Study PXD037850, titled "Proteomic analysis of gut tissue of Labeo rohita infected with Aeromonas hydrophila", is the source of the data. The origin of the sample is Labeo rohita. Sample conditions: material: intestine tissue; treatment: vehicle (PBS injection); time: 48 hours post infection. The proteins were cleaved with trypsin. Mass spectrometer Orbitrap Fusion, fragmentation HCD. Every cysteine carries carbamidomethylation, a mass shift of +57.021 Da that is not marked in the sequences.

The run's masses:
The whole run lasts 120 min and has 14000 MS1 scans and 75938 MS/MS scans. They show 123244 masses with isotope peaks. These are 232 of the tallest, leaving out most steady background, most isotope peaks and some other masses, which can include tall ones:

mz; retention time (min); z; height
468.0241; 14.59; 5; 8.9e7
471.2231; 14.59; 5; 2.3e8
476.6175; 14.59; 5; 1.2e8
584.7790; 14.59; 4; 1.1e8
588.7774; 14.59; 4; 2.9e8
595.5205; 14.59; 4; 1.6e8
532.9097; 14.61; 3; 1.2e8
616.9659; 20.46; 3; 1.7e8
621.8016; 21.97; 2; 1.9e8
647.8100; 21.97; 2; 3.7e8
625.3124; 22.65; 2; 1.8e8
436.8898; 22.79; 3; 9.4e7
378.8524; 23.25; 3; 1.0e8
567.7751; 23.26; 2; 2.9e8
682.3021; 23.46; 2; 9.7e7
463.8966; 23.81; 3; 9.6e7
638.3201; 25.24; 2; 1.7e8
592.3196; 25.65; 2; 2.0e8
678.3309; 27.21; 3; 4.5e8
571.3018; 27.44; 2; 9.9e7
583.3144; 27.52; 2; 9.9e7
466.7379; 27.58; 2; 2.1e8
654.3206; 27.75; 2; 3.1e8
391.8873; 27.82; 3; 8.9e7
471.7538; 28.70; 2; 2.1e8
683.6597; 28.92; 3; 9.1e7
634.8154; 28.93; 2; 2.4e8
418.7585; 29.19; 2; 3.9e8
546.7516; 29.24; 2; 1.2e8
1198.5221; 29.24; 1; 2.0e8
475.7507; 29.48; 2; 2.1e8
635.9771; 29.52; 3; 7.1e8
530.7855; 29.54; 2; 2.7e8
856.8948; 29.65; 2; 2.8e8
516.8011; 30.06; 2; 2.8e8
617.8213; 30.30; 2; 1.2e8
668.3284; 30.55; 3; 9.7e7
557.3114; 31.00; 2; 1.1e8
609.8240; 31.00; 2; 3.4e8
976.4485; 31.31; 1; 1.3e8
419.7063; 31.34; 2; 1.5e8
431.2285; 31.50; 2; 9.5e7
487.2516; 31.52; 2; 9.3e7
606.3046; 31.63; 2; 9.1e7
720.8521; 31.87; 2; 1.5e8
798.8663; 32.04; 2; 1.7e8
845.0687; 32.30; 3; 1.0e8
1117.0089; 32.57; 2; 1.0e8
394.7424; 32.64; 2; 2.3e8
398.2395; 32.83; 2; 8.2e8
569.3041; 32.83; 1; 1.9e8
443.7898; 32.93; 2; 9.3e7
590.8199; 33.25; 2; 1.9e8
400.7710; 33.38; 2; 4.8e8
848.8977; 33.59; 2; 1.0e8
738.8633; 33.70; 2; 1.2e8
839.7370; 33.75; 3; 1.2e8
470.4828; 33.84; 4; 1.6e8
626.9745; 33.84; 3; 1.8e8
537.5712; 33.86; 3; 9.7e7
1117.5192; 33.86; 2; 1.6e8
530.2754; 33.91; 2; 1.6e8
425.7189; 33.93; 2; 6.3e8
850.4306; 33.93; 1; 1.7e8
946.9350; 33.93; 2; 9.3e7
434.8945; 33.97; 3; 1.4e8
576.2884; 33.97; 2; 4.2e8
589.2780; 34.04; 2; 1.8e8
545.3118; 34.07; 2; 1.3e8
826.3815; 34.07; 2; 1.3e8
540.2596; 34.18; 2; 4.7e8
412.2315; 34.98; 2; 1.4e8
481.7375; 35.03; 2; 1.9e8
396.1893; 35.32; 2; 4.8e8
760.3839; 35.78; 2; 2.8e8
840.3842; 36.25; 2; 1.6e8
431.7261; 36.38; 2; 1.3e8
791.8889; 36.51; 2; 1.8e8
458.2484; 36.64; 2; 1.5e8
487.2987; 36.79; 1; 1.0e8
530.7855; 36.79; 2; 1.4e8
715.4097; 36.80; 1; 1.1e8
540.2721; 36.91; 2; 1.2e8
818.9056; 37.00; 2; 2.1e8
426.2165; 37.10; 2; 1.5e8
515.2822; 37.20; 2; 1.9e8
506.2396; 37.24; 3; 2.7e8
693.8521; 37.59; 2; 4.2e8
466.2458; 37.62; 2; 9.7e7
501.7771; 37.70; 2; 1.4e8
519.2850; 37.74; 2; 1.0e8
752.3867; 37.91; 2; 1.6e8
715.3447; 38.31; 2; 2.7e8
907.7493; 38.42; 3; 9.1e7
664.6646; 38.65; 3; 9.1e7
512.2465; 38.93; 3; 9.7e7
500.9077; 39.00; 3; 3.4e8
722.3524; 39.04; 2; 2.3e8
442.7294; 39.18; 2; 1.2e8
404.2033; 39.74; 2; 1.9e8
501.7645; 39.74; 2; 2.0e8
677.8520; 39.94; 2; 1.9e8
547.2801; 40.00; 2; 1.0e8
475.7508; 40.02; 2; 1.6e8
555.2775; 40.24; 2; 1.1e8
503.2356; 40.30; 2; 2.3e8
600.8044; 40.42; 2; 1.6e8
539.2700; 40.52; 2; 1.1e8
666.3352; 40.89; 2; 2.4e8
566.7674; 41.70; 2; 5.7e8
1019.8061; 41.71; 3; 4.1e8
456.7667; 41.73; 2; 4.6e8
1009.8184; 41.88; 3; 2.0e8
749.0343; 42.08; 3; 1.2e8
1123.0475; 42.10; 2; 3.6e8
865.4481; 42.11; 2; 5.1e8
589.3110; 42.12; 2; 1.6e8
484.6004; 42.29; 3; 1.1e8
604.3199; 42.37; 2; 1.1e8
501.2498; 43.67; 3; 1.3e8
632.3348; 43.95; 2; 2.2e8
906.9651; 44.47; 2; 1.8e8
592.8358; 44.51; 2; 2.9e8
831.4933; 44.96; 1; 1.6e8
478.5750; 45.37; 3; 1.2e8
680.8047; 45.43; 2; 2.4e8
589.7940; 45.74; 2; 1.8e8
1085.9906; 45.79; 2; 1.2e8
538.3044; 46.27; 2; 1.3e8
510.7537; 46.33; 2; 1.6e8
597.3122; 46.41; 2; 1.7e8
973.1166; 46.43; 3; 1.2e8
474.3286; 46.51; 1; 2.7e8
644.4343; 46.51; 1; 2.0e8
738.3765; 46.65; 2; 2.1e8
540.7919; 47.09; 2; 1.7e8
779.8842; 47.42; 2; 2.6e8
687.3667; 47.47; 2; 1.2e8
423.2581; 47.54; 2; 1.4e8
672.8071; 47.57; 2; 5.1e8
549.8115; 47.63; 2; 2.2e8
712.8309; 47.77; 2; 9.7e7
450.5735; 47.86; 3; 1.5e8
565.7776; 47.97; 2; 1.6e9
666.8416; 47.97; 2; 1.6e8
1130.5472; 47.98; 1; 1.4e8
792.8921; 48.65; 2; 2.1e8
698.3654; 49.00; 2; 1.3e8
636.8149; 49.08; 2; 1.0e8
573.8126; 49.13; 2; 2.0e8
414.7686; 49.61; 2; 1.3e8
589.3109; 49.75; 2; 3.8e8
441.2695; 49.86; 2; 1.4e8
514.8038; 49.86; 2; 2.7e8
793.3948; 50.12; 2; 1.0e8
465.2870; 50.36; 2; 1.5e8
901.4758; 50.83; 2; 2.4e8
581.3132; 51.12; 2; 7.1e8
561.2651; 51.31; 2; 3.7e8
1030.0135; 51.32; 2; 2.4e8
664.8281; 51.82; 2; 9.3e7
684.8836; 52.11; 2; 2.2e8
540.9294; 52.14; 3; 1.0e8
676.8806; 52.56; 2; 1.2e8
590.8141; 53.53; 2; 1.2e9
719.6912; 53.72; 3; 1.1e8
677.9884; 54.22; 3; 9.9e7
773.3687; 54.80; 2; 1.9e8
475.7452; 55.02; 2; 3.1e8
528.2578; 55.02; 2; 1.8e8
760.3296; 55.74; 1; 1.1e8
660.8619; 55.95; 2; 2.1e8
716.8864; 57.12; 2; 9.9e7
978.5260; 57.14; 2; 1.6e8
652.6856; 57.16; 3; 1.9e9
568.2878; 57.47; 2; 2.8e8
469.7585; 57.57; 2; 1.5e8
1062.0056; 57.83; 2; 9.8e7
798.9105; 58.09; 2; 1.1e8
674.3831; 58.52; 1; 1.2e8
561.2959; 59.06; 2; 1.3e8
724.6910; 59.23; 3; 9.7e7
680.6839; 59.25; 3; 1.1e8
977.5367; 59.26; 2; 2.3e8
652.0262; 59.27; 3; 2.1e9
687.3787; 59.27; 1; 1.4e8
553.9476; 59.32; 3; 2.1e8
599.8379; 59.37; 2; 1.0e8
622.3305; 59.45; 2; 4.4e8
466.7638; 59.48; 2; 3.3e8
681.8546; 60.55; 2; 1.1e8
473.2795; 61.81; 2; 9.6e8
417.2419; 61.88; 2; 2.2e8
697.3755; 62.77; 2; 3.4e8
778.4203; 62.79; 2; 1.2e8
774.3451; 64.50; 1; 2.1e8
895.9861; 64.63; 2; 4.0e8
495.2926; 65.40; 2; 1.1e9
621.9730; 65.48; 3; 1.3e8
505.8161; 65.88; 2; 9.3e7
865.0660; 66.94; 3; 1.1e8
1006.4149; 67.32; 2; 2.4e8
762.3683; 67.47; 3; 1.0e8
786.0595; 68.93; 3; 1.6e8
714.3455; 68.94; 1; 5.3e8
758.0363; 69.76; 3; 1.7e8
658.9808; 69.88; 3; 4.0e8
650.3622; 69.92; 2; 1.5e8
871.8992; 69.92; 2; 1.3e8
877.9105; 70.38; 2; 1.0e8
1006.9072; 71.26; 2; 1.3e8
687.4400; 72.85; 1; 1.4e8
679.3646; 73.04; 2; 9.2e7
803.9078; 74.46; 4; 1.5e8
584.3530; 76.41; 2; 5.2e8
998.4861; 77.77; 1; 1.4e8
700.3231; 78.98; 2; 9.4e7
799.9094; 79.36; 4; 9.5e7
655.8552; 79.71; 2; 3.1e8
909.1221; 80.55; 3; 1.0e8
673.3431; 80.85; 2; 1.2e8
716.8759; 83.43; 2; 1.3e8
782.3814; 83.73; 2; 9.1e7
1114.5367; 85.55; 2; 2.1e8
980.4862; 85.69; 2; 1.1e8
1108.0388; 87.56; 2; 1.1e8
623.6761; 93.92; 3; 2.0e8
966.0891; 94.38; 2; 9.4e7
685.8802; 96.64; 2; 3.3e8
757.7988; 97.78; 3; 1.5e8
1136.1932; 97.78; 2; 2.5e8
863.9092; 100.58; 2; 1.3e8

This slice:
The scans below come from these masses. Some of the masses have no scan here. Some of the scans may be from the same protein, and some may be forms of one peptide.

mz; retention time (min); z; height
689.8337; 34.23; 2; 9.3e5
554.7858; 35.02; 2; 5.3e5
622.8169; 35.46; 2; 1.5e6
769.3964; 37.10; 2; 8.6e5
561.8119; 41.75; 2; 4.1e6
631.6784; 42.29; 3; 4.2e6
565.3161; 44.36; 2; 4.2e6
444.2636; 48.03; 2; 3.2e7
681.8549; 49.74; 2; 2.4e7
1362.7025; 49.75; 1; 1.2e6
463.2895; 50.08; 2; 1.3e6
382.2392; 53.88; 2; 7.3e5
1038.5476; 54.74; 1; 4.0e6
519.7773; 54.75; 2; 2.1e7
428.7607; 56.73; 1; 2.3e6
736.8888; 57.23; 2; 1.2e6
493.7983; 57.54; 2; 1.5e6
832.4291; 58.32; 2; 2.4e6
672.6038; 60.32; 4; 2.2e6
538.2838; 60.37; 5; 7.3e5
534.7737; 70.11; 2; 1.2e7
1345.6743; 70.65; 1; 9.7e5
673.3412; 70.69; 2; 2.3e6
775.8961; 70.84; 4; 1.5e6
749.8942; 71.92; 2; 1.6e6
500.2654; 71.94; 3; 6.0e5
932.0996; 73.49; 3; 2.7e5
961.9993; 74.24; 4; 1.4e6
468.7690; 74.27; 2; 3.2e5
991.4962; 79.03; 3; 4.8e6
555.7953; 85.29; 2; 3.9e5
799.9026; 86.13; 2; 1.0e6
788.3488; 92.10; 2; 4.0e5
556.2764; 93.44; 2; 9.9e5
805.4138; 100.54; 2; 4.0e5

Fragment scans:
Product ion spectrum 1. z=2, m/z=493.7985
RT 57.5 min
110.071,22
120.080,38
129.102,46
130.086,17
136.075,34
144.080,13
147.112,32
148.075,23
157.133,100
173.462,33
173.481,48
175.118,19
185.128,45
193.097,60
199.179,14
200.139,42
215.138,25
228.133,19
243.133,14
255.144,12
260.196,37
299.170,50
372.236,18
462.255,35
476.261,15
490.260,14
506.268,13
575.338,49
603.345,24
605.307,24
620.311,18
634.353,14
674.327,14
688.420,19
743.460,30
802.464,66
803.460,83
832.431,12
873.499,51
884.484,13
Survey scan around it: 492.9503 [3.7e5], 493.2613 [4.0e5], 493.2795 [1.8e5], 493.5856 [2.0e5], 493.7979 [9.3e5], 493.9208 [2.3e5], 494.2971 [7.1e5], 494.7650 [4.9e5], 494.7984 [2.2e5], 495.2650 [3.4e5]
Proposed peptide: IANIISDIK [99%]
Protein: Laminin subunit alpha-4 (ROHU_026871, A0A498M9X2)
Fragment assignments: 129.102 is y1-H2O, 130.086 is y1-NH3, 147.112 is y1, 157.133 is a2, 185.128 is b2, 260.196 is y2, 299.170 is b3, 462.255 is y4, 575.338 is y5, 688.420 is y6, 802.464 is y7, 873.499 is y8

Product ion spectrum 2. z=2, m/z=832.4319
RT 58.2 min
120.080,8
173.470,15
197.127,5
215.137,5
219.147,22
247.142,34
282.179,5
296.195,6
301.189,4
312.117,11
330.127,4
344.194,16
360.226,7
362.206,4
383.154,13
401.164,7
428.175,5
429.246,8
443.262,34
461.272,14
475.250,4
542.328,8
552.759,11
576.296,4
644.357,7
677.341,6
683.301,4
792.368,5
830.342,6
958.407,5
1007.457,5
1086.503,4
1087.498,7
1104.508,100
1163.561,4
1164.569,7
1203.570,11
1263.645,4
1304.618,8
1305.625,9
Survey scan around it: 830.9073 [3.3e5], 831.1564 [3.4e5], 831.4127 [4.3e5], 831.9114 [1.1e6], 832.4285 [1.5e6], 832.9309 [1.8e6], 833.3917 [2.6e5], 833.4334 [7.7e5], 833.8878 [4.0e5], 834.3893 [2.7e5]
Proposed peptide: VFLTVPSQDTTAEQK [99%]
Protein: Laminin subunit alpha-4 (ROHU_026871, A0A498M9X2)
Fragment assignments: 120.080 is imm(F), 197.127 is internal-VP, 215.137 is internal-LT, 219.147 is a2, 247.142 is b2, 344.194 is internal-FLT-H2O, 360.226 is b3, 362.206 is internal-FLT, 428.175 is internal-PSQD, 443.262 is b4-H2O, 461.272 is b4, 475.250 is y4, 542.328 is b5-H2O, 552.759 is y10++, 576.296 is y5, 677.341 is y6, 792.368 is y7, 1007.457 is y9, 1086.503 is y10-H2O, 1104.508 is y10, 1203.570 is y11, 1304.618 is y12, 1305.625 is y12 iso1

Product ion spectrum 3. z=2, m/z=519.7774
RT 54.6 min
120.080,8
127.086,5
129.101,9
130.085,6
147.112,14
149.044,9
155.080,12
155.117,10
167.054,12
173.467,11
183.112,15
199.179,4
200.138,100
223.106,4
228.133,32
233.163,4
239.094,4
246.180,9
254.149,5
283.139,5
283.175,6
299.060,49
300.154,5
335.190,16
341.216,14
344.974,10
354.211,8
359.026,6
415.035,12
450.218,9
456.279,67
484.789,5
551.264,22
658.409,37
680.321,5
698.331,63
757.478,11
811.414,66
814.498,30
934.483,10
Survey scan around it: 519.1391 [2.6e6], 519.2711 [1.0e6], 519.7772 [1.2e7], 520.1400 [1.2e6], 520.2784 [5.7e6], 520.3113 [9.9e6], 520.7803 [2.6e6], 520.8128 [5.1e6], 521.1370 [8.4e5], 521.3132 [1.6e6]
Proposed peptide: NLLFTDSTK [99%]
Protein: Serotransferrin (H4Q32_003929, A0ABQ8MX81)
Fragment assignments: 120.080 is imm(F), 129.101 is y1-H2O, 130.085 is y1-NH3, 147.112 is y1, 200.138 is a2, 228.133 is b2, 335.190 is y3, 341.216 is b3, 450.218 is y4, 551.264 is y5, 680.321 is y6-H2O, 698.331 is y6, 811.414 is y7
Another precursor seems to contribute: AGPGVGELIVK [z=2] - 246.180 is y2, 283.139 is b4, 658.409 is y6, 757.478 is y7, 814.498 is y8

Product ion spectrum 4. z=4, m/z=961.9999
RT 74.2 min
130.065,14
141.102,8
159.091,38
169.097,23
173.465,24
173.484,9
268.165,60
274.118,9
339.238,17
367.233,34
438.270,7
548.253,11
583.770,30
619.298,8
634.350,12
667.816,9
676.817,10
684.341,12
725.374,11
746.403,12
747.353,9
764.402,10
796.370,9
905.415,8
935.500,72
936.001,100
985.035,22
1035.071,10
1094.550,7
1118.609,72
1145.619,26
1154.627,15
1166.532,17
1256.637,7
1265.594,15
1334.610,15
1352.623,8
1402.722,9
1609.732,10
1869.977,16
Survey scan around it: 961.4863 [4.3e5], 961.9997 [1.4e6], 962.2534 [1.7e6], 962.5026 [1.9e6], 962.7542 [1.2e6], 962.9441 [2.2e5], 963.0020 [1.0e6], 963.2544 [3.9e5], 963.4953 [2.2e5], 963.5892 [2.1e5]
Proposed peptide: INNAHTIGCNAVSWAPAVVPGSLIEQPTGQKPNYIK [90%]
Protein: Protein SEC13 homolog (ROHU_026490, A0A498MAC6)
Fragment assignments: 141.102 is internal-AP-CO, 159.091 is imm(W), 169.097 is internal-AP, 268.165 is internal-PAV, 274.118 is internal-SW, 367.233 is internal-PAVV, 548.253 is b10++, 583.770 is b11++, 634.350 is y5, 667.816 is b13-H2O++, 676.817 is b13++, 764.402 is b7, 796.370 is b15-H2O++, 935.500 is y17++, 936.001 is y17++ iso1, 985.035 is y18++, 1118.609 is y21++, 1145.619 is y10, 1166.532 is b11, 1256.637 is y11-NH3, 1265.594 is b12, 1334.610 is b13-H2O, 1352.623 is b13, 1402.722 is y12, 1609.732 is b15, 1869.977 is y17

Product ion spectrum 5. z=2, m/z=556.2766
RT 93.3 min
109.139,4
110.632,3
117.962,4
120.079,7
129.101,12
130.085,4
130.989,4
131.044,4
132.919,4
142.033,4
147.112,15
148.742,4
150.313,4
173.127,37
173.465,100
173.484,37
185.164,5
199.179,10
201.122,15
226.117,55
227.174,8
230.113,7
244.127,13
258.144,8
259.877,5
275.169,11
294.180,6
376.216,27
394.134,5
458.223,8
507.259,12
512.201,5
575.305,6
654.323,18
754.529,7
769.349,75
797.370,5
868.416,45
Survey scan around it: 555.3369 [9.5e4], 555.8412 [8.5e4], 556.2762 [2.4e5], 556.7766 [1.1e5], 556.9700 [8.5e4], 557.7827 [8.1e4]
Proposed peptide: (carb)-SLVDFMTQK [90%]
Protein: Serotransferrin (H4Q32_003929, A0ABQ8MX81)
Fragment assignments: 120.079 is imm(F), 129.101 is y1-H2O, 130.085 is y1-NH3, 131.044 is b1, 147.112 is y1, 226.117 is b2-H2O, 230.113 is internal-TQ, 244.127 is b2, 258.144 is y2-NH3, 275.169 is y2, 376.216 is y3, 458.223 is b4, 507.259 is y4, 654.323 is y5, 769.349 is y6, 868.416 is y7

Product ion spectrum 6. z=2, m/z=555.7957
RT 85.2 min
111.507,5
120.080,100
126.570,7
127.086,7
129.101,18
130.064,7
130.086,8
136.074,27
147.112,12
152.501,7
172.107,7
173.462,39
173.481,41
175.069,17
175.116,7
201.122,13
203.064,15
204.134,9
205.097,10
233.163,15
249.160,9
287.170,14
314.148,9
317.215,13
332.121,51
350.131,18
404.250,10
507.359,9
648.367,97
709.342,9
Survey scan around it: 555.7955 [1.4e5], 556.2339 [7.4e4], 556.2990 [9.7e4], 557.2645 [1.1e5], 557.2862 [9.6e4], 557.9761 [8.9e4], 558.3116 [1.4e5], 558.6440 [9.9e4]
Proposed peptide: DSFIPFSIGK [99%]
Protein: a variant or close relative of Cytochrome P450 2J6-like protein (ROHU_031109, A0A498LSD6)
Fragment assignments: 120.080 is imm(F), 129.101 is y1-H2O, 130.086 is y1-NH3, 147.112 is y1, 175.069 is a2, 201.122 is internal-SI, 203.064 is b2, 204.134 is y2, 317.215 is y3, 332.121 is b3-H2O, 350.131 is b3, 404.250 is y4, 648.367 is y6

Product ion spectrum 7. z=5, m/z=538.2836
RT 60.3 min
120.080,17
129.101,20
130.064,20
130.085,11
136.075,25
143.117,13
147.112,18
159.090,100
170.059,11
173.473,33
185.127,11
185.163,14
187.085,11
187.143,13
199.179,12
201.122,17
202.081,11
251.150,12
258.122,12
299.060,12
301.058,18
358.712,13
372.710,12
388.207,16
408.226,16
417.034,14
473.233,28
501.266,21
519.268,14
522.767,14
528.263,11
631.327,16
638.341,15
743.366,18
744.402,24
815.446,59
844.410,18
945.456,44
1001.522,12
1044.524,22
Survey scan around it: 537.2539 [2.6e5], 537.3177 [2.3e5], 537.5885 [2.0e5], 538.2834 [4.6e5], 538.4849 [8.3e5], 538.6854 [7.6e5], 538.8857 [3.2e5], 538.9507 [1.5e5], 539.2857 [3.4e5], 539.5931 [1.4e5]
Proposed peptide: LHHVSGLAWLNSNTLVTTSHDASVK [99%]
Protein: WD repeat-containing 1 (ROHU_006830, A0A498MPH1)
Fragment assignments: 129.101 is y1-H2O, 130.085 is y1-NH3, 147.112 is y1, 159.090 is imm(W), 185.127 is internal-LA, 201.122 is internal-VT, 202.081 is internal-NS, 251.150 is b2, 258.122 is internal-AW, 372.710 is b7++, 388.207 is b3, 408.226 is b8++, 473.233 is y9++, 501.266 is b9++, 519.268 is y5, 522.767 is y10++, 631.327 is b6, 743.366 is y7, 744.402 is b7, 815.446 is b8, 844.410 is y8, 945.456 is y9, 1001.522 is b9, 1044.524 is y10

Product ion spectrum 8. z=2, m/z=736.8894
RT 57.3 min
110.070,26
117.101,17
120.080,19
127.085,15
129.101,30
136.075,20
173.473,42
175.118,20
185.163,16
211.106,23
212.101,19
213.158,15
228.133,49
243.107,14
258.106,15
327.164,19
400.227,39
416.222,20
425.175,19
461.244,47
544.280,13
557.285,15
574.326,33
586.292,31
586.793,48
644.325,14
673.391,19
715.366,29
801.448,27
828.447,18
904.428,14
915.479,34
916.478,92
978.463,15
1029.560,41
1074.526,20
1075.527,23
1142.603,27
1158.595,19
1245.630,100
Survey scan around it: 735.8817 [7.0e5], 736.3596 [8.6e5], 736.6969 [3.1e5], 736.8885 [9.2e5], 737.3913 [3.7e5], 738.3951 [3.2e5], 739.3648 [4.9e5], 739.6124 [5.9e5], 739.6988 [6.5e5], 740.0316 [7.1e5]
Proposed peptide: VQSEIDQVIGQTR [99%]
Protein: Cytochrome P450 2J6-like protein (ROHU_031109, A0A498LSD6)
Fragment assignments: 175.118 is y1, 185.163 is internal-VI-CO, 211.106 is b2-NH3, 213.158 is internal-VI, 228.133 is b2, 461.244 is y4, 557.285 is b5, 574.326 is y5, 673.391 is y6, 801.448 is y7, 916.478 is y8, 1029.560 is y9, 1158.595 is y10, 1245.630 is y11
Another precursor seems to contribute: EAGAGGLSIAVEGPSR [z=2] - 258.106 is b3, 416.222 is y4, 715.366 is y7, 828.447 is y8, 915.479 is y9, 1142.603 is y12

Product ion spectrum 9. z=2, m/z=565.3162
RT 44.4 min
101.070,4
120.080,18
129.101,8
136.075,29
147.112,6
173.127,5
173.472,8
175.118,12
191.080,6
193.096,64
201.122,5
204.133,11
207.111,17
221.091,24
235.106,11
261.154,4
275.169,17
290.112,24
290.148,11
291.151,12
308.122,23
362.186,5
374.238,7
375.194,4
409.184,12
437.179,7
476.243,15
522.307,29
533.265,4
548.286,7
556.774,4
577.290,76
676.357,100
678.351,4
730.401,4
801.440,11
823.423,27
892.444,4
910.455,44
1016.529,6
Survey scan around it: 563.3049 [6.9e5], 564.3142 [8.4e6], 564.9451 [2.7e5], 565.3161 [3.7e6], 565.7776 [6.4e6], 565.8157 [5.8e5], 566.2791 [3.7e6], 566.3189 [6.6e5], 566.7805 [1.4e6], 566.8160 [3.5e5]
Proposed peptide: LSQAQDLLNK [90%]
Protein: Laminin subunit alpha-4 (ROHU_026871, A0A498M9X2)
Fragment assignments: 101.070 is imm(Q), 129.101 is y1-H2O, 147.112 is y1, 173.127 is a2, 201.122 is b2, 261.154 is y2, 374.238 is y3, 730.401 is y6, 801.440 is y7, 1016.529 is y9
Another precursor seems to contribute: GYSFVTTAER [z=2] - 175.118 is y1, 221.091 is b2, 308.122 is b3, 375.194 is y3, 476.243 is y4, 577.290 is y5, 676.357 is y6, 823.423 is y7, 910.455 is y8

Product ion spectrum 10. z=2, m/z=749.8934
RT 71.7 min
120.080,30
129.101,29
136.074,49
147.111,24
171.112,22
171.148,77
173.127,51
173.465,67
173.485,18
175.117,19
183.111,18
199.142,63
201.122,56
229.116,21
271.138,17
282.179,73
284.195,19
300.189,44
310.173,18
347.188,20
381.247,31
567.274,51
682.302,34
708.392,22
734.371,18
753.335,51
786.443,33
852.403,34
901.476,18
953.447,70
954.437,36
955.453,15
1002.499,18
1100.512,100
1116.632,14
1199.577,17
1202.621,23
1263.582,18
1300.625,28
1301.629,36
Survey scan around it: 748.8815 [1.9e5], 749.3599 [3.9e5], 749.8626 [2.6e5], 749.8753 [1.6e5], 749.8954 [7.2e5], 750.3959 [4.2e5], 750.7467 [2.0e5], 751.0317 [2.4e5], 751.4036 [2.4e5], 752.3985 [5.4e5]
Proposed peptide: VVTVFTVADGYAEK [99%]
Protein: WD repeat-containing 1 (ROHU_006830, A0A498MPH1)
Fragment assignments: 120.080 is imm(F), 129.101 is y1-H2O, 136.074 is imm(Y), 147.111 is y1, 171.112 is internal-VA, 171.148 is a2, 173.127 is internal-VT-CO, 183.111 is internal-VT-H2O, 199.142 is b2, 201.122 is internal-VT, 282.179 is b3-H2O, 300.189 is b3, 347.188 is y3, 381.247 is b4-H2O, 567.274 is y5, 682.302 is y6, 753.335 is y7, 852.403 is y8, 953.447 is y9, 1100.512 is y10, 1199.577 is y11, 1300.625 is y12, 1301.629 is y12 iso1

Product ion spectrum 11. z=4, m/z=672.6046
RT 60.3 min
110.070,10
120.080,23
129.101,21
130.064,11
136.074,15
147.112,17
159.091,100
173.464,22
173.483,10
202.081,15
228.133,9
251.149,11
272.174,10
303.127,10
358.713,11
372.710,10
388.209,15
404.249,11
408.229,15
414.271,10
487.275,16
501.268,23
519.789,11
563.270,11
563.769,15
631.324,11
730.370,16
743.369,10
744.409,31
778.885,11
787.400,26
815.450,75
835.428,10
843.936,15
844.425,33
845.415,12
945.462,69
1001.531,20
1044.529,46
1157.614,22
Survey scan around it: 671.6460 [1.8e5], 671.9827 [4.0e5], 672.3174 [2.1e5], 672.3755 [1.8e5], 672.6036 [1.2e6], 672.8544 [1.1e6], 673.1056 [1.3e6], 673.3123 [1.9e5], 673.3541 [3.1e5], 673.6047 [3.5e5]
The same neutral mass as scan 7, at another charge and at about the same time. Recurring here: scan 7's b8, b8++, b9, b9++, y1, y7, y9 and y10.
Proposed peptide: LHHVSGLAWLNSNTLVTTSHDASVK [99%]
Protein: WD repeat-containing 1 (ROHU_006830, A0A498MPH1)
Fragment assignments: 110.070 is imm(H), 129.101 is y1-H2O, 147.112 is y1, 159.091 is imm(W), 202.081 is internal-NS, 228.133 is internal-LN, 251.149 is b2, 303.127 is internal-SNT, 372.710 is b7++, 388.209 is b3, 404.249 is y4, 408.229 is b8++, 487.275 is b4, 501.268 is b9++, 631.324 is b6, 730.370 is y14++, 743.369 is y7, 744.409 is b7, 778.885 is y15-NH3++, 787.400 is y15++, 815.450 is b8, 835.428 is y16-NH3++, 843.936 is y16++, 945.462 is y9, 1001.531 is b9, 1044.529 is y10, 1157.614 is y11

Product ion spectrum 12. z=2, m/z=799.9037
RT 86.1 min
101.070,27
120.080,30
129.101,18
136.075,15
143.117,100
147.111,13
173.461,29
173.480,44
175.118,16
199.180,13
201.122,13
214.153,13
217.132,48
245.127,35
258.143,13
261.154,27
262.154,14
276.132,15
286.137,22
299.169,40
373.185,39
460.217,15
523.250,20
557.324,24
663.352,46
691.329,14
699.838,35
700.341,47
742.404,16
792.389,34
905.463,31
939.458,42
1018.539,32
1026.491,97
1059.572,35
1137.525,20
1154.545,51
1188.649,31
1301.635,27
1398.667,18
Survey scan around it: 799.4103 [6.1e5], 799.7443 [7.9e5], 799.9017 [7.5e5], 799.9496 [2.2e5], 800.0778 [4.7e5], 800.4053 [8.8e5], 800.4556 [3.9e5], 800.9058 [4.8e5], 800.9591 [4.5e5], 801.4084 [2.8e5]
Proposed peptide: ISPFQSFEGGLNFR [99%]
Protein: Laminin subunit alpha-4 (ROHU_026871, A0A498M9X2)
Fragment assignments: 101.070 is imm(Q), 120.080 is imm(F), 175.118 is y1, 201.122 is b2, 373.185 is internal-PFQ, 460.217 is internal-SPFQ, 663.352 is y6, 691.329 is y12-NH3++, 699.838 is y12++, 700.341 is y12++ iso1, 792.389 is y7, 939.458 is y8, 1026.491 is y9, 1137.525 is y10-NH3, 1154.545 is y10, 1398.667 is y12
Another precursor seems to contribute: GLQLGLLYNAPEALK [z=2] - 147.111 is y1, 299.169 is b3, 557.324 is y5, 742.404 is y7, 905.463 is y8, 1188.649 is y11

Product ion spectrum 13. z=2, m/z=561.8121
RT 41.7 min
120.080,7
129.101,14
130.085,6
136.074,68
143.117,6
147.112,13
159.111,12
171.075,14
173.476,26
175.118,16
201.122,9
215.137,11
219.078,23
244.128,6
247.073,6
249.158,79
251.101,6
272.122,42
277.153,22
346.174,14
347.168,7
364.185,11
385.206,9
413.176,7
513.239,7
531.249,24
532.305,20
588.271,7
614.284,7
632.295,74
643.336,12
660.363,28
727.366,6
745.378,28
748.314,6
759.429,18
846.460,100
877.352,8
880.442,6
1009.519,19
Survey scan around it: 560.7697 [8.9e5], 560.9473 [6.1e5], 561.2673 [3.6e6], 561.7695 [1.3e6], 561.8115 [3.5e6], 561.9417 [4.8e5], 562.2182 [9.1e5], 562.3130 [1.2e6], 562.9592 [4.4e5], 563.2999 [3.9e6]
Proposed peptide: LYSVQGNTLK [99%]
Protein: WD repeat-containing 1 (ROHU_006830, A0A498MPH1)
Fragment assignments: 129.101 is y1-H2O, 130.085 is y1-NH3, 136.074 is imm(Y), 147.112 is y1, 215.137 is internal-TL, 249.158 is a2, 251.101 is internal-YS, 277.153 is b2, 346.174 is b3-H2O, 364.185 is b3, 532.305 is y5, 643.336 is y6-NH3, 660.363 is y6, 759.429 is y7, 846.460 is y8, 1009.519 is y9

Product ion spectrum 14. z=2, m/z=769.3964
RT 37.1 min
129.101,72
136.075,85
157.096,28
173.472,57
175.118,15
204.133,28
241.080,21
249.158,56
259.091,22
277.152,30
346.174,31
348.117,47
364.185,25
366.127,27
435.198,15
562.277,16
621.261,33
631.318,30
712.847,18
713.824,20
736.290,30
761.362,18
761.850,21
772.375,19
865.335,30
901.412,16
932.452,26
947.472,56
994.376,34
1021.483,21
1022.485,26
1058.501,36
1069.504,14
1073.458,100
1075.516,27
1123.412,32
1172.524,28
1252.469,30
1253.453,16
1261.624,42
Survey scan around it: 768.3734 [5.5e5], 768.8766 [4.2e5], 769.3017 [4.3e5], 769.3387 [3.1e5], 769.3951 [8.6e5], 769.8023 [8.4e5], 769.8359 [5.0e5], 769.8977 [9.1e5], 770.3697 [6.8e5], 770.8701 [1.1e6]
Against scan 13, the neutral mass is about 415.17 Da heavier. Shared peaks include that scan's b2 and b3. Moved by the same mass: scan 13's y1 to 562.277 (y5 here), y5 to 947.472 (y9 here), y6 to 1075.516 (y10 here), y8 to 1261.624 (y12 here).
Proposed peptide: LYSVQGNTLKDDGK [99%]
Protein: WD repeat-containing 1 (ROHU_006830, A0A498MPH1)
Fragment assignments: 129.101 is y1-H2O, 136.075 is imm(Y), 204.133 is y2, 249.158 is a2, 277.152 is b2, 346.174 is b3-H2O, 364.185 is b3, 562.277 is y5, 631.318 is y12++, 712.847 is y13++, 947.472 is y9, 1058.501 is y10-NH3, 1075.516 is y10, 1261.624 is y12
Another precursor seems to contribute: GVEEEEEDGEMRE [z=2] - 157.096 is b2, 435.198 is y3, 621.261 is y5, 736.290 is y6, 865.335 is y7, 994.376 is y8, 1123.412 is y9

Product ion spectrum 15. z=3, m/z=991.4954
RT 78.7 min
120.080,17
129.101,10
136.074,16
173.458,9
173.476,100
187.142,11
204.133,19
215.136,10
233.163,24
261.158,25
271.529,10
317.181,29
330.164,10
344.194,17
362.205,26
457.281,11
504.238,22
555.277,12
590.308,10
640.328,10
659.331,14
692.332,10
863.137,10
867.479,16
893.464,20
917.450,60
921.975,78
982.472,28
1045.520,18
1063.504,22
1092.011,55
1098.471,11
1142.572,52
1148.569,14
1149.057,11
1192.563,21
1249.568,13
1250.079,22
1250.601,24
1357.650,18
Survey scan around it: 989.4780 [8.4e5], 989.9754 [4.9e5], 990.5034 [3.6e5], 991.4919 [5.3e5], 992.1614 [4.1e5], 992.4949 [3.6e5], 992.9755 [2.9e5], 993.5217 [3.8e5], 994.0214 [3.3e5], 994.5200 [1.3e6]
Proposed peptide: LFTLDSLGYEPESAAVHPGGGTVAVGGADGK [90%]
Protein: WD repeat-containing 1 (ROHU_006830, A0A498MPH1)
Fragment assignments: 120.080 is imm(F), 129.101 is y1-H2O, 136.074 is imm(Y), 187.142 is internal-TL-CO, 204.133 is y2, 215.136 is internal-TL, 233.163 is a2, 261.158 is b2, 330.164 is internal-TLD, 344.194 is b3-H2O, 362.205 is b3, 457.281 is b4-H2O, 504.238 is y6, 555.277 is internal-PESAAV, 659.331 is b6-H2O, 917.450 is y21++, 1045.520 is y13, 1063.504 is y23++, 1092.011 is y24++, 1142.572 is y14

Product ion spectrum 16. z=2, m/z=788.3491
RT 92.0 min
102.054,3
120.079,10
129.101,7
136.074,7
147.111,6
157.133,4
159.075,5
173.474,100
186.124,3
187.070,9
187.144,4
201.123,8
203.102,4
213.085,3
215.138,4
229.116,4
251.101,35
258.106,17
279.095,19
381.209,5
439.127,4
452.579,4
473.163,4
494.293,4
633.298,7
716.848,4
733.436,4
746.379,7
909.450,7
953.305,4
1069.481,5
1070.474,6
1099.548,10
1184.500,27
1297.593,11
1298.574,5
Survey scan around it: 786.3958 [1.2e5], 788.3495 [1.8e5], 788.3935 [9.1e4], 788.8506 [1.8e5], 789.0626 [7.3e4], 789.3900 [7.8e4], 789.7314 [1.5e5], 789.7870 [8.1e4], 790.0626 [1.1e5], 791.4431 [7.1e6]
Proposed peptide: DYIDCYLDEIEK [99%]
Protein: Cytochrome P450 2J6-like protein (ROHU_031109, A0A498LSD6)
Fragment assignments: 102.054 is imm(E), 129.101 is y1-H2O, 136.074 is imm(Y), 147.111 is y1, 251.101 is a2, 279.095 is b2, 439.127 is internal-DCY, 633.298 is y5, 746.379 is y6, 909.450 is y7, 1069.481 is y8, 1184.500 is y9, 1297.593 is y10

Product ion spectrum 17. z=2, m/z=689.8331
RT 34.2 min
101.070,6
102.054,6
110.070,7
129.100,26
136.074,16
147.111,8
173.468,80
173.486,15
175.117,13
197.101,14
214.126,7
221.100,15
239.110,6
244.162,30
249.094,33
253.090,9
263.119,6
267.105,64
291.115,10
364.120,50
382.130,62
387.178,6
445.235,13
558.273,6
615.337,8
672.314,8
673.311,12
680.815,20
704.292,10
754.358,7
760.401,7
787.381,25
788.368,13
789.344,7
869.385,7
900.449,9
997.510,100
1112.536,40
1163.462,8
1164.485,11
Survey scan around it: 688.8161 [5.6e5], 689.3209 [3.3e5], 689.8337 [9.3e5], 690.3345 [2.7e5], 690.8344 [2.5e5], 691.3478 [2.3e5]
Proposed peptide: EHDPIGDAVSNPK [99%]
Protein: Exportin-2 (ROHU_012211, A0A498MSB4)
Fragment assignments: 102.054 is a1, 110.070 is imm(H), 129.100 is y1-H2O, 147.111 is y1, 239.110 is a2, 244.162 is y2, 249.094 is b2-H2O, 253.090 is internal-HD, 267.105 is b2, 364.120 is b3-H2O, 382.130 is b3, 445.235 is y4, 615.337 is y6, 680.815 is prec-H2O++, 787.381 is y8, 997.510 is y10, 1112.536 is y11

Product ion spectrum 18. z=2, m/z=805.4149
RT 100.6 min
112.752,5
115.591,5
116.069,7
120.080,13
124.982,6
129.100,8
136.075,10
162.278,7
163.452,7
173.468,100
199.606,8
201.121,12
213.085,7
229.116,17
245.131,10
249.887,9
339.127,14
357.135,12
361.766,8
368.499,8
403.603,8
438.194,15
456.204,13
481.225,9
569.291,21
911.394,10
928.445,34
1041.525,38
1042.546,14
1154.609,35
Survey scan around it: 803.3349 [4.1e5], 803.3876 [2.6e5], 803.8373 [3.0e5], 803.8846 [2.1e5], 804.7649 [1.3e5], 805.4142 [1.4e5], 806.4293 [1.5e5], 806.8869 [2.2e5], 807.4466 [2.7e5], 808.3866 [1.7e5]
Proposed peptide: DPGSVLITDFFGSVR [90%]
Protein: GPI-anchor transamidase (ROHU_014333, A0A498NTP8)
Fragment assignments: 120.080 is imm(F), 213.085 is b2, 339.127 is b4-H2O, 357.135 is b4, 438.194 is b5-H2O, 456.204 is b5, 569.291 is b6, 928.445 is y8, 1041.525 is y9, 1154.609 is y10

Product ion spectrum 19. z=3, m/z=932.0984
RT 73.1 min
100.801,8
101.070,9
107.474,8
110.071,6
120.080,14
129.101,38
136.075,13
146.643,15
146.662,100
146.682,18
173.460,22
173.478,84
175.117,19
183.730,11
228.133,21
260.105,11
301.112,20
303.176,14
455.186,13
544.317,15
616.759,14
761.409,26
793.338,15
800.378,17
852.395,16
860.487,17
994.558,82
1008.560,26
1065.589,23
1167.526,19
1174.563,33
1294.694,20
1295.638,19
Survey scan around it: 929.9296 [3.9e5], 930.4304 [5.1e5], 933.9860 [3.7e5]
Proposed peptide: none found

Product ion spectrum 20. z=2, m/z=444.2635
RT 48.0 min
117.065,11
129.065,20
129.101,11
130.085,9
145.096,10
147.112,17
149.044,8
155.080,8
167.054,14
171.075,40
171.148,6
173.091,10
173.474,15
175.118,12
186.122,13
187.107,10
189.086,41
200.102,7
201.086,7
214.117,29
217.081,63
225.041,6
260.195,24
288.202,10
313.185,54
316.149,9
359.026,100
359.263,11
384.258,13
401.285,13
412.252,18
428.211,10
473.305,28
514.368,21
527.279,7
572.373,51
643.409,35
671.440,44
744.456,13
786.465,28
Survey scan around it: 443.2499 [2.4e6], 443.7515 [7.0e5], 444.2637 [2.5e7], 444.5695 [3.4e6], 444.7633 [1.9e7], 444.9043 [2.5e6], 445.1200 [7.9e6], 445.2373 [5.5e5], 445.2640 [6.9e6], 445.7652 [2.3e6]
Proposed peptide: TDVVNVLK [99%]
Protein: Serotransferrin (H4Q32_003929, A0ABQ8MX81)
Fragment assignments: 129.101 is y1-H2O, 130.085 is y1-NH3, 147.112 is y1, 189.086 is a2, 217.081 is b2, 260.195 is y2, 313.185 is internal-VVN, 316.149 is b3, 359.263 is y3, 412.252 is internal-VVNV, 428.211 is internal-DVVN, 473.305 is y4, 572.373 is y5, 671.440 is y6, 786.465 is y7

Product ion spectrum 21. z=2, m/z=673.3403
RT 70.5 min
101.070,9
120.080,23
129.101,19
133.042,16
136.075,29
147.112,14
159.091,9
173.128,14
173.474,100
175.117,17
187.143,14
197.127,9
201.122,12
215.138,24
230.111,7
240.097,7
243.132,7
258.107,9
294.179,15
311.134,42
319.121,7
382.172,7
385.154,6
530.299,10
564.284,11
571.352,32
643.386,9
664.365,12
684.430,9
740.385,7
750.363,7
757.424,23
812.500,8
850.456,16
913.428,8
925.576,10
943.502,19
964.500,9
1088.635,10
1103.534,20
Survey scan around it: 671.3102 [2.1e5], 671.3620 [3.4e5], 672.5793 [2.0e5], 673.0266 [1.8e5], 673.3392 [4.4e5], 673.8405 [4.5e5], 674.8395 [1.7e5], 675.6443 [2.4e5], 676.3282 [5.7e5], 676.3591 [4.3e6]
Proposed peptide: EICWNLQNIR [90%]
Protein: Serrate RNA effector molecule homolog (H4Q32_003403, A0ABQ8MQE4)
Fragment assignments: 101.070 is imm(Q), 133.042 is imm(C(cam)), 159.091 is imm(W), 175.117 is y1, 215.138 is a2, 243.132 is b2, 385.154 is b3-H2O, 530.299 is y4, 643.386 is y5, 757.424 is y6, 943.502 is y7, 1103.534 is y8

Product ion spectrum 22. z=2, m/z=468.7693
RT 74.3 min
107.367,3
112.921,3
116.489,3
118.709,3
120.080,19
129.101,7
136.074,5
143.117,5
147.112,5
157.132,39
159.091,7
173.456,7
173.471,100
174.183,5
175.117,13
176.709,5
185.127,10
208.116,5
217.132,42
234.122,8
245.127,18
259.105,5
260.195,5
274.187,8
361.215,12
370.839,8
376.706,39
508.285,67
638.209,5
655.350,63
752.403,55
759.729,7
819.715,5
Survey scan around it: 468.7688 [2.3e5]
Proposed peptide: ALPFFSVR [99%]
Protein: Trafficking protein particle complex subunit (H4Q32_026778, A0ABQ8KZQ0)
Fragment assignments: 120.080 is imm(F), 157.132 is a2, 175.117 is y1, 185.127 is b2, 217.132 is internal-PF-CO, 245.127 is internal-PF, 274.187 is y2, 361.215 is y3, 376.706 is y6++, 508.285 is y4, 655.350 is y5, 752.403 is y6

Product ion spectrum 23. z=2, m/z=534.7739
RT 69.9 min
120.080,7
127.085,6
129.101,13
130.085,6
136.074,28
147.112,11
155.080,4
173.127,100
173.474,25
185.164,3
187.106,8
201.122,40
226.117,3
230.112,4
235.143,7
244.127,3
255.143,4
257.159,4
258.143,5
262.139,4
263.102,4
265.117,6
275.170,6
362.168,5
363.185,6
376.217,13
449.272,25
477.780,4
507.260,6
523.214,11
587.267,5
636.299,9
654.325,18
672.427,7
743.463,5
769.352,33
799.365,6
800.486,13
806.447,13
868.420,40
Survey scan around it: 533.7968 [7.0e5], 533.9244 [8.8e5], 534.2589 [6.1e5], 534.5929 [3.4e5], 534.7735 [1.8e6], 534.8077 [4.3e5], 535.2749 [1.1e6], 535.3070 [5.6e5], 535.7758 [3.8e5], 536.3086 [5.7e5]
Compared with scan 5, the neutral mass is about 43.01 Da lighter. Shared peaks include that scan's y1, y2, y3, y4, y5, y6 and y7. Shifted by that mass: scan 5's b2 to 201.122.
Proposed peptide: SLVDFMTQK [99%]
Protein: Serotransferrin (H4Q32_003929, A0ABQ8MX81)
Fragment assignments: 120.080 is imm(F), 129.101 is y1-H2O, 130.085 is y1-NH3, 147.112 is y1, 173.127 is a2, 201.122 is b2, 230.112 is internal-TQ, 257.159 is y2-H2O, 258.143 is y2-NH3, 263.102 is internal-DF, 275.170 is y2, 362.168 is internal-VDF, 376.217 is y3, 507.260 is y4, 654.325 is y5, 769.352 is y6, 868.420 is y7
Another precursor seems to contribute: DDDKLLTYLCTDK [z=3] - 262.139 is y2, 363.185 is y3, 523.214 is y4, 587.267 is b5, 636.299 is y5, 799.365 is y6

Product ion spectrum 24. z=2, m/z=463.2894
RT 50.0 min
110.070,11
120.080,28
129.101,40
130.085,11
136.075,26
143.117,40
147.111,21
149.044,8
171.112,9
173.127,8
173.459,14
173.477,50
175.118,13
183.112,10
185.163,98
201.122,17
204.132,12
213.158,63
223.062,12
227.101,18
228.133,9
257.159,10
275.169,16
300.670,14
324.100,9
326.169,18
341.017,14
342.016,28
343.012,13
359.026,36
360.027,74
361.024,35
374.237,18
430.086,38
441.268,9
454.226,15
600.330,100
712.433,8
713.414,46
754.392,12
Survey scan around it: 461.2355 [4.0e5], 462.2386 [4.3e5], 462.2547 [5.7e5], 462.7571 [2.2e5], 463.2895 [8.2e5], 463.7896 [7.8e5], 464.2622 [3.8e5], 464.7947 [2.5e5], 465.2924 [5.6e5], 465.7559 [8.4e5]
Proposed peptide: IVIPEVQK [99%]
Protein: Exportin-2 (ROHU_012211, A0A498MSB4)
Fragment assignments: 129.101 is y1-H2O, 130.085 is y1-NH3, 147.111 is y1, 185.163 is a2, 213.158 is b2, 257.159 is y2-H2O, 275.169 is y2, 300.670 is y5++, 326.169 is internal-PEV, 374.237 is y3, 454.226 is internal-PEVQ, 600.330 is y5, 713.414 is y6

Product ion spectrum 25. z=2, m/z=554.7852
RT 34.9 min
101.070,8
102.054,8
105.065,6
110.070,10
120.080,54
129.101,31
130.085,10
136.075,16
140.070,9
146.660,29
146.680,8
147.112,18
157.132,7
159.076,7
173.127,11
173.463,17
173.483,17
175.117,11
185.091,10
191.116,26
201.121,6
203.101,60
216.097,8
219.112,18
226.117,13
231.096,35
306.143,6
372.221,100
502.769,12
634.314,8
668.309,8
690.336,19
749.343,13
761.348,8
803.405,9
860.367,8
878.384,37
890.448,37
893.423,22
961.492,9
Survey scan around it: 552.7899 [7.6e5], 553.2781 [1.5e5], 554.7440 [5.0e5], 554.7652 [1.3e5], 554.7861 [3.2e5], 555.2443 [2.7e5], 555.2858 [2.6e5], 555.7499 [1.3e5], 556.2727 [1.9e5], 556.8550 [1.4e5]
Proposed peptide: FASLNEQATK [90%]
Protein: Alpha-internexin (ROHU_022810, A0A498MVB4)
Fragment assignments: 101.070 is imm(Q), 102.054 is imm(E), 120.080 is imm(F), 129.101 is y1-H2O, 130.085 is y1-NH3, 147.112 is y1, 191.116 is a2, 219.112 is b2, 306.143 is b3, 690.336 is y6, 890.448 is y8, 961.492 is y9

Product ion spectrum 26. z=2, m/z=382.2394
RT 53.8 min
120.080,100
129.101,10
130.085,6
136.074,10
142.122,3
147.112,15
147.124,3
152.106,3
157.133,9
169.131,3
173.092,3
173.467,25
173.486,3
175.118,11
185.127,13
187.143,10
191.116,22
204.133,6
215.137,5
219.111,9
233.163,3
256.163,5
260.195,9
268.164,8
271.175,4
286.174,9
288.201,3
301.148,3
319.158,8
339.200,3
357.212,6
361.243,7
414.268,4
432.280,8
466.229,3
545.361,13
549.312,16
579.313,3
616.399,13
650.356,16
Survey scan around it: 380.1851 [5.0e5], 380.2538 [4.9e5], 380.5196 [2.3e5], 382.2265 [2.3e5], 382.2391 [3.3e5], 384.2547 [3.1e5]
Proposed peptide: FALATLK [99%]
Protein: Cytochrome P450 2J6-like protein (ROHU_031109, A0A498LSD6)
Fragment assignments: 120.080 is imm(F), 129.101 is y1-H2O, 130.085 is y1-NH3, 147.112 is y1, 157.133 is internal-AL-CO, 173.092 is internal-AT, 185.127 is internal-AL, 187.143 is internal-TL-CO, 191.116 is a2, 215.137 is internal-TL, 219.111 is b2, 256.163 is internal-ALA, 260.195 is y2, 268.164 is internal-LAT-H2O, 286.174 is internal-LAT, 357.212 is internal-ALAT, 361.243 is y3, 414.268 is y4-H2O, 432.280 is y4, 545.361 is y5, 616.399 is y6

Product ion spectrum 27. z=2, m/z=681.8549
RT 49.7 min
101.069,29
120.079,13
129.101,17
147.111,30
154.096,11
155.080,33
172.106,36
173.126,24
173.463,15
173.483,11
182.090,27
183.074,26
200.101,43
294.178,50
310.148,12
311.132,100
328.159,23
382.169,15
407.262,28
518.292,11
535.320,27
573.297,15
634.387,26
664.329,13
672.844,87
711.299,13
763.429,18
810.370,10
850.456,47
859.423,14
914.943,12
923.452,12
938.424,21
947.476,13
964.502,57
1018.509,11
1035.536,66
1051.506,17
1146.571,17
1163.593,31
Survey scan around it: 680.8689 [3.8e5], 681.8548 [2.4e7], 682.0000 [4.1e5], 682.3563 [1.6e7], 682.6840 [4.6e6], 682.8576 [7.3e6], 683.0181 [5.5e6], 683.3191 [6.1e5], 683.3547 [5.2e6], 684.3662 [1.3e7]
Proposed peptide: QAQANSEVQLFK [99%]
Protein: Serotransferrin (H4Q32_003929, A0ABQ8MX81)
Fragment assignments: 101.069 is a1, 120.079 is imm(F), 129.101 is y1-H2O, 147.111 is y1, 172.106 is a2, 182.090 is b2-H2O, 183.074 is b2-NH3, 200.101 is b2, 294.178 is y2, 310.148 is b3-H2O, 311.132 is b3-NH3, 328.159 is b3, 382.169 is b4-NH3, 407.262 is y3, 518.292 is y4-NH3, 535.320 is y4, 573.297 is y10-H2O++, 634.387 is y5, 672.844 is prec-H2O++, 711.299 is b7-H2O, 763.429 is y6, 810.370 is b8-H2O, 850.456 is y7, 938.424 is b9-H2O, 947.476 is y8-NH3, 964.502 is y8, 1018.509 is y9-NH3, 1035.536 is y9, 1051.506 is b10-H2O, 1146.571 is y10-NH3, 1163.593 is y10

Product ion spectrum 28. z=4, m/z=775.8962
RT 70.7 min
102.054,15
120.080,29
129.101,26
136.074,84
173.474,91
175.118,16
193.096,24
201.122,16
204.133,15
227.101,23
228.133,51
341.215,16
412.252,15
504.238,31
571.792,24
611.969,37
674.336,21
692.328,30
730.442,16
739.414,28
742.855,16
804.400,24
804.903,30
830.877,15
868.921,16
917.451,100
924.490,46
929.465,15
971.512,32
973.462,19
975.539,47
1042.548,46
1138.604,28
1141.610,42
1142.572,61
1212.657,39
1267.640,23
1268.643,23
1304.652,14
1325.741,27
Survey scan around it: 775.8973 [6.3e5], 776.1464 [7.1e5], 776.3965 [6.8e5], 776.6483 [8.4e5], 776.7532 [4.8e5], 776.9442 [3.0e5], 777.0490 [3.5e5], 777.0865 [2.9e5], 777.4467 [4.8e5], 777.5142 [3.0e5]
Against scan 15, this peptide measures about 128.09 Da heavier. Shared peaks include scan 15's y2, y6, y14 and y21++.
Proposed peptide: KLFTLDSLGYEPESAAVHPGGGTVAVGGADGK [90%]
Protein: WD repeat-containing 1 (ROHU_006830, A0A498MPH1)
Fragment assignments: 102.054 is imm(E), 120.080 is imm(F), 129.101 is y1-H2O, 136.074 is imm(Y), 201.122 is internal-SL, 204.133 is y2, 227.101 is internal-EP, 228.133 is internal-AVG, 504.238 is y6, 571.792 is y14++, 611.969 is y21+++, 674.336 is y8, 804.400 is y19++, 804.903 is y19++ iso1, 868.921 is y20++, 917.451 is y21++, 973.462 is y22-NH3++, 975.539 is b9, 1138.604 is b10, 1142.572 is y14, 1267.640 is b11, 1268.643 is b11 iso1

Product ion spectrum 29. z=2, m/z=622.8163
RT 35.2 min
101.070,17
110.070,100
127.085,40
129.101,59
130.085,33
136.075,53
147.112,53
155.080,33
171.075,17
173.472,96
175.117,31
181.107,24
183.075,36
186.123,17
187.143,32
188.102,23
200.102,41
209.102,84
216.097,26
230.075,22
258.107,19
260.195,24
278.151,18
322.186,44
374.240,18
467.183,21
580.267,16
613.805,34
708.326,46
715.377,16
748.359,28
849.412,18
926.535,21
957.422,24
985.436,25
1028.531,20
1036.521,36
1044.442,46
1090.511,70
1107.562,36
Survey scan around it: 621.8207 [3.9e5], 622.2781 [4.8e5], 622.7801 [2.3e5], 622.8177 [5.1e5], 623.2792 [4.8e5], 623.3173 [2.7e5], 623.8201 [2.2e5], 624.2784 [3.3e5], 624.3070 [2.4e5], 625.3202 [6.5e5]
Proposed peptide: HAEELQYNLK [99%]
Protein: Laminin subunit alpha-4 (ROHU_026871, A0A498M9X2)
Fragment assignments: 101.070 is imm(Q), 110.070 is imm(H), 129.101 is y1-H2O, 130.085 is y1-NH3, 136.075 is imm(Y), 147.112 is y1, 181.107 is a2, 209.102 is b2, 260.195 is y2, 374.240 is y3, 467.183 is b4, 580.267 is b5, 613.805 is prec-H2O++, 708.326 is b6, 985.436 is b8, 1036.521 is y8, 1107.562 is y9

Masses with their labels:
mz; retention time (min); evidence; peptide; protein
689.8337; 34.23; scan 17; EHDPIGDAVSNPK; Exportin-2 (A0A498MSB4)
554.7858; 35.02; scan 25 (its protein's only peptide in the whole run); FASLNEQATK; Alpha-internexin (A0A498MVB4) (rests on one peptide)
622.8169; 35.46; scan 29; HAEELQYNLK; Laminin subunit alpha-4 (A0A498M9X2)
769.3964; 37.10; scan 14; LYSVQGNTLKDDGK; WD repeat-containing 1 (A0A498MPH1)
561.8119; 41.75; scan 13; LYSVQGNTLK; WD repeat-containing 1 (A0A498MPH1)
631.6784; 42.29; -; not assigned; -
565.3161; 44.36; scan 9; LSQAQDLLNK; Laminin subunit alpha-4 (A0A498M9X2)
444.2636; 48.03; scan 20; TDVVNVLK; Serotransferrin (A0ABQ8MX81)
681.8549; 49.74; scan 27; QAQANSEVQLFK; Serotransferrin (A0ABQ8MX81)
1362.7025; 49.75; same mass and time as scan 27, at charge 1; QAQANSEVQLFK; Serotransferrin (A0ABQ8MX81)
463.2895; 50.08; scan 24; IVIPEVQK; Exportin-2 (A0A498MSB4)
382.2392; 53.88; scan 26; FALATLK; Cytochrome P450 2J6-like protein (A0A498LSD6)
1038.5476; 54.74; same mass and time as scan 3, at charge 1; NLLFTDSTK; Serotransferrin (A0ABQ8MX81)
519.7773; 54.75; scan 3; NLLFTDSTK; Serotransferrin (A0ABQ8MX81)
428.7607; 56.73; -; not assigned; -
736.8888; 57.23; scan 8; VQSEIDQVIGQTR; Cytochrome P450 2J6-like protein (A0A498LSD6)
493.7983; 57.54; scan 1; IANIISDIK; Laminin subunit alpha-4 (A0A498M9X2)
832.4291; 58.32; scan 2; VFLTVPSQDTTAEQK; Laminin subunit alpha-4 (A0A498M9X2)
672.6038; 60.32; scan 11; LHHVSGLAWLNSNTLVTTSHDASVK; WD repeat-containing 1 (A0A498MPH1)
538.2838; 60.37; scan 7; LHHVSGLAWLNSNTLVTTSHDASVK; WD repeat-containing 1 (A0A498MPH1)
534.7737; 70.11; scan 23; SLVDFMTQK; Serotransferrin (A0ABQ8MX81)
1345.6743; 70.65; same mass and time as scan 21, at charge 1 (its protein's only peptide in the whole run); EICWNLQNIR; Serrate RNA effector molecule homolog (A0ABQ8MQE4) (rests on one peptide)
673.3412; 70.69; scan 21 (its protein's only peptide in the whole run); EICWNLQNIR; Serrate RNA effector molecule homolog (A0ABQ8MQE4) (rests on one peptide)
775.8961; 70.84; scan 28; KLFTLDSLGYEPESAAVHPGGGTVAVGGADGK; WD repeat-containing 1 (A0A498MPH1)
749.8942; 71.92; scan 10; VVTVFTVADGYAEK; WD repeat-containing 1 (A0A498MPH1)
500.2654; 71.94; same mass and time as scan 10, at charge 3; VVTVFTVADGYAEK; WD repeat-containing 1 (A0A498MPH1)
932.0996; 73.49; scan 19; not assigned; -
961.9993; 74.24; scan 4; INNAHTIGCNAVSWAPAVVPGSLIEQPTGQKPNYIK; Protein SEC13 homolog (A0A498MAC6)
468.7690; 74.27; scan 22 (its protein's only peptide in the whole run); ALPFFSVR; Trafficking protein particle complex subunit (A0ABQ8KZQ0) (rests on one peptide)
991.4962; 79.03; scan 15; LFTLDSLGYEPESAAVHPGGGTVAVGGADGK; WD repeat-containing 1 (A0A498MPH1)
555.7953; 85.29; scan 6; DSFIPFSIGK; a variant or close relative of Cytochrome P450 2J6-like protein (A0A498LSD6)
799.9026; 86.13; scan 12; ISPFQSFEGGLNFR; Laminin subunit alpha-4 (A0A498M9X2)
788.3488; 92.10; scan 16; DYIDCYLDEIEK; Cytochrome P450 2J6-like protein (A0A498LSD6)
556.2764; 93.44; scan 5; (carb)-SLVDFMTQK; Serotransferrin (A0ABQ8MX81)
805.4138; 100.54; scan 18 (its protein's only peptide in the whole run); DPGSVLITDFFGSVR; GPI-anchor transamidase (A0A498NTP8) (rests on one peptide)

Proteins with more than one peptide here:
- Scans 1, 2, 9, 12 and 29: 5 peptides of Laminin subunit alpha-4 (ROHU_026871, A0A498M9X2). These scans cover residues 168-177, 283-292, 416-424, 648-662 and 951-964 of its 3001 residues.
- Scans 3, 5, 20, 23 and 27: 4 peptides of Serotransferrin (H4Q32_003929, A0ABQ8MX81). These scans cover residues 487-506, 512-520 and 528-536 of its 616 residues.
- Scans 6, 8, 16 and 26: 4 peptides of Cytochrome P450 2J6-like protein (ROHU_031109, A0A498LSD6) or of its close relatives.
- Scans 7, 10, 11, 13, 14, 15 and 28: 6 peptides of WD repeat-containing 1 (ROHU_006830, A0A498MPH1). These scans cover residues 32-63, 66-79, 107-120 and 171-195 of its 201 residues.
- Scans 17 and 24: 2 peptides of Exportin-2 (ROHU_012211, A0A498MSB4). These scans cover residues 837-844 and 925-937 of its 983 residues.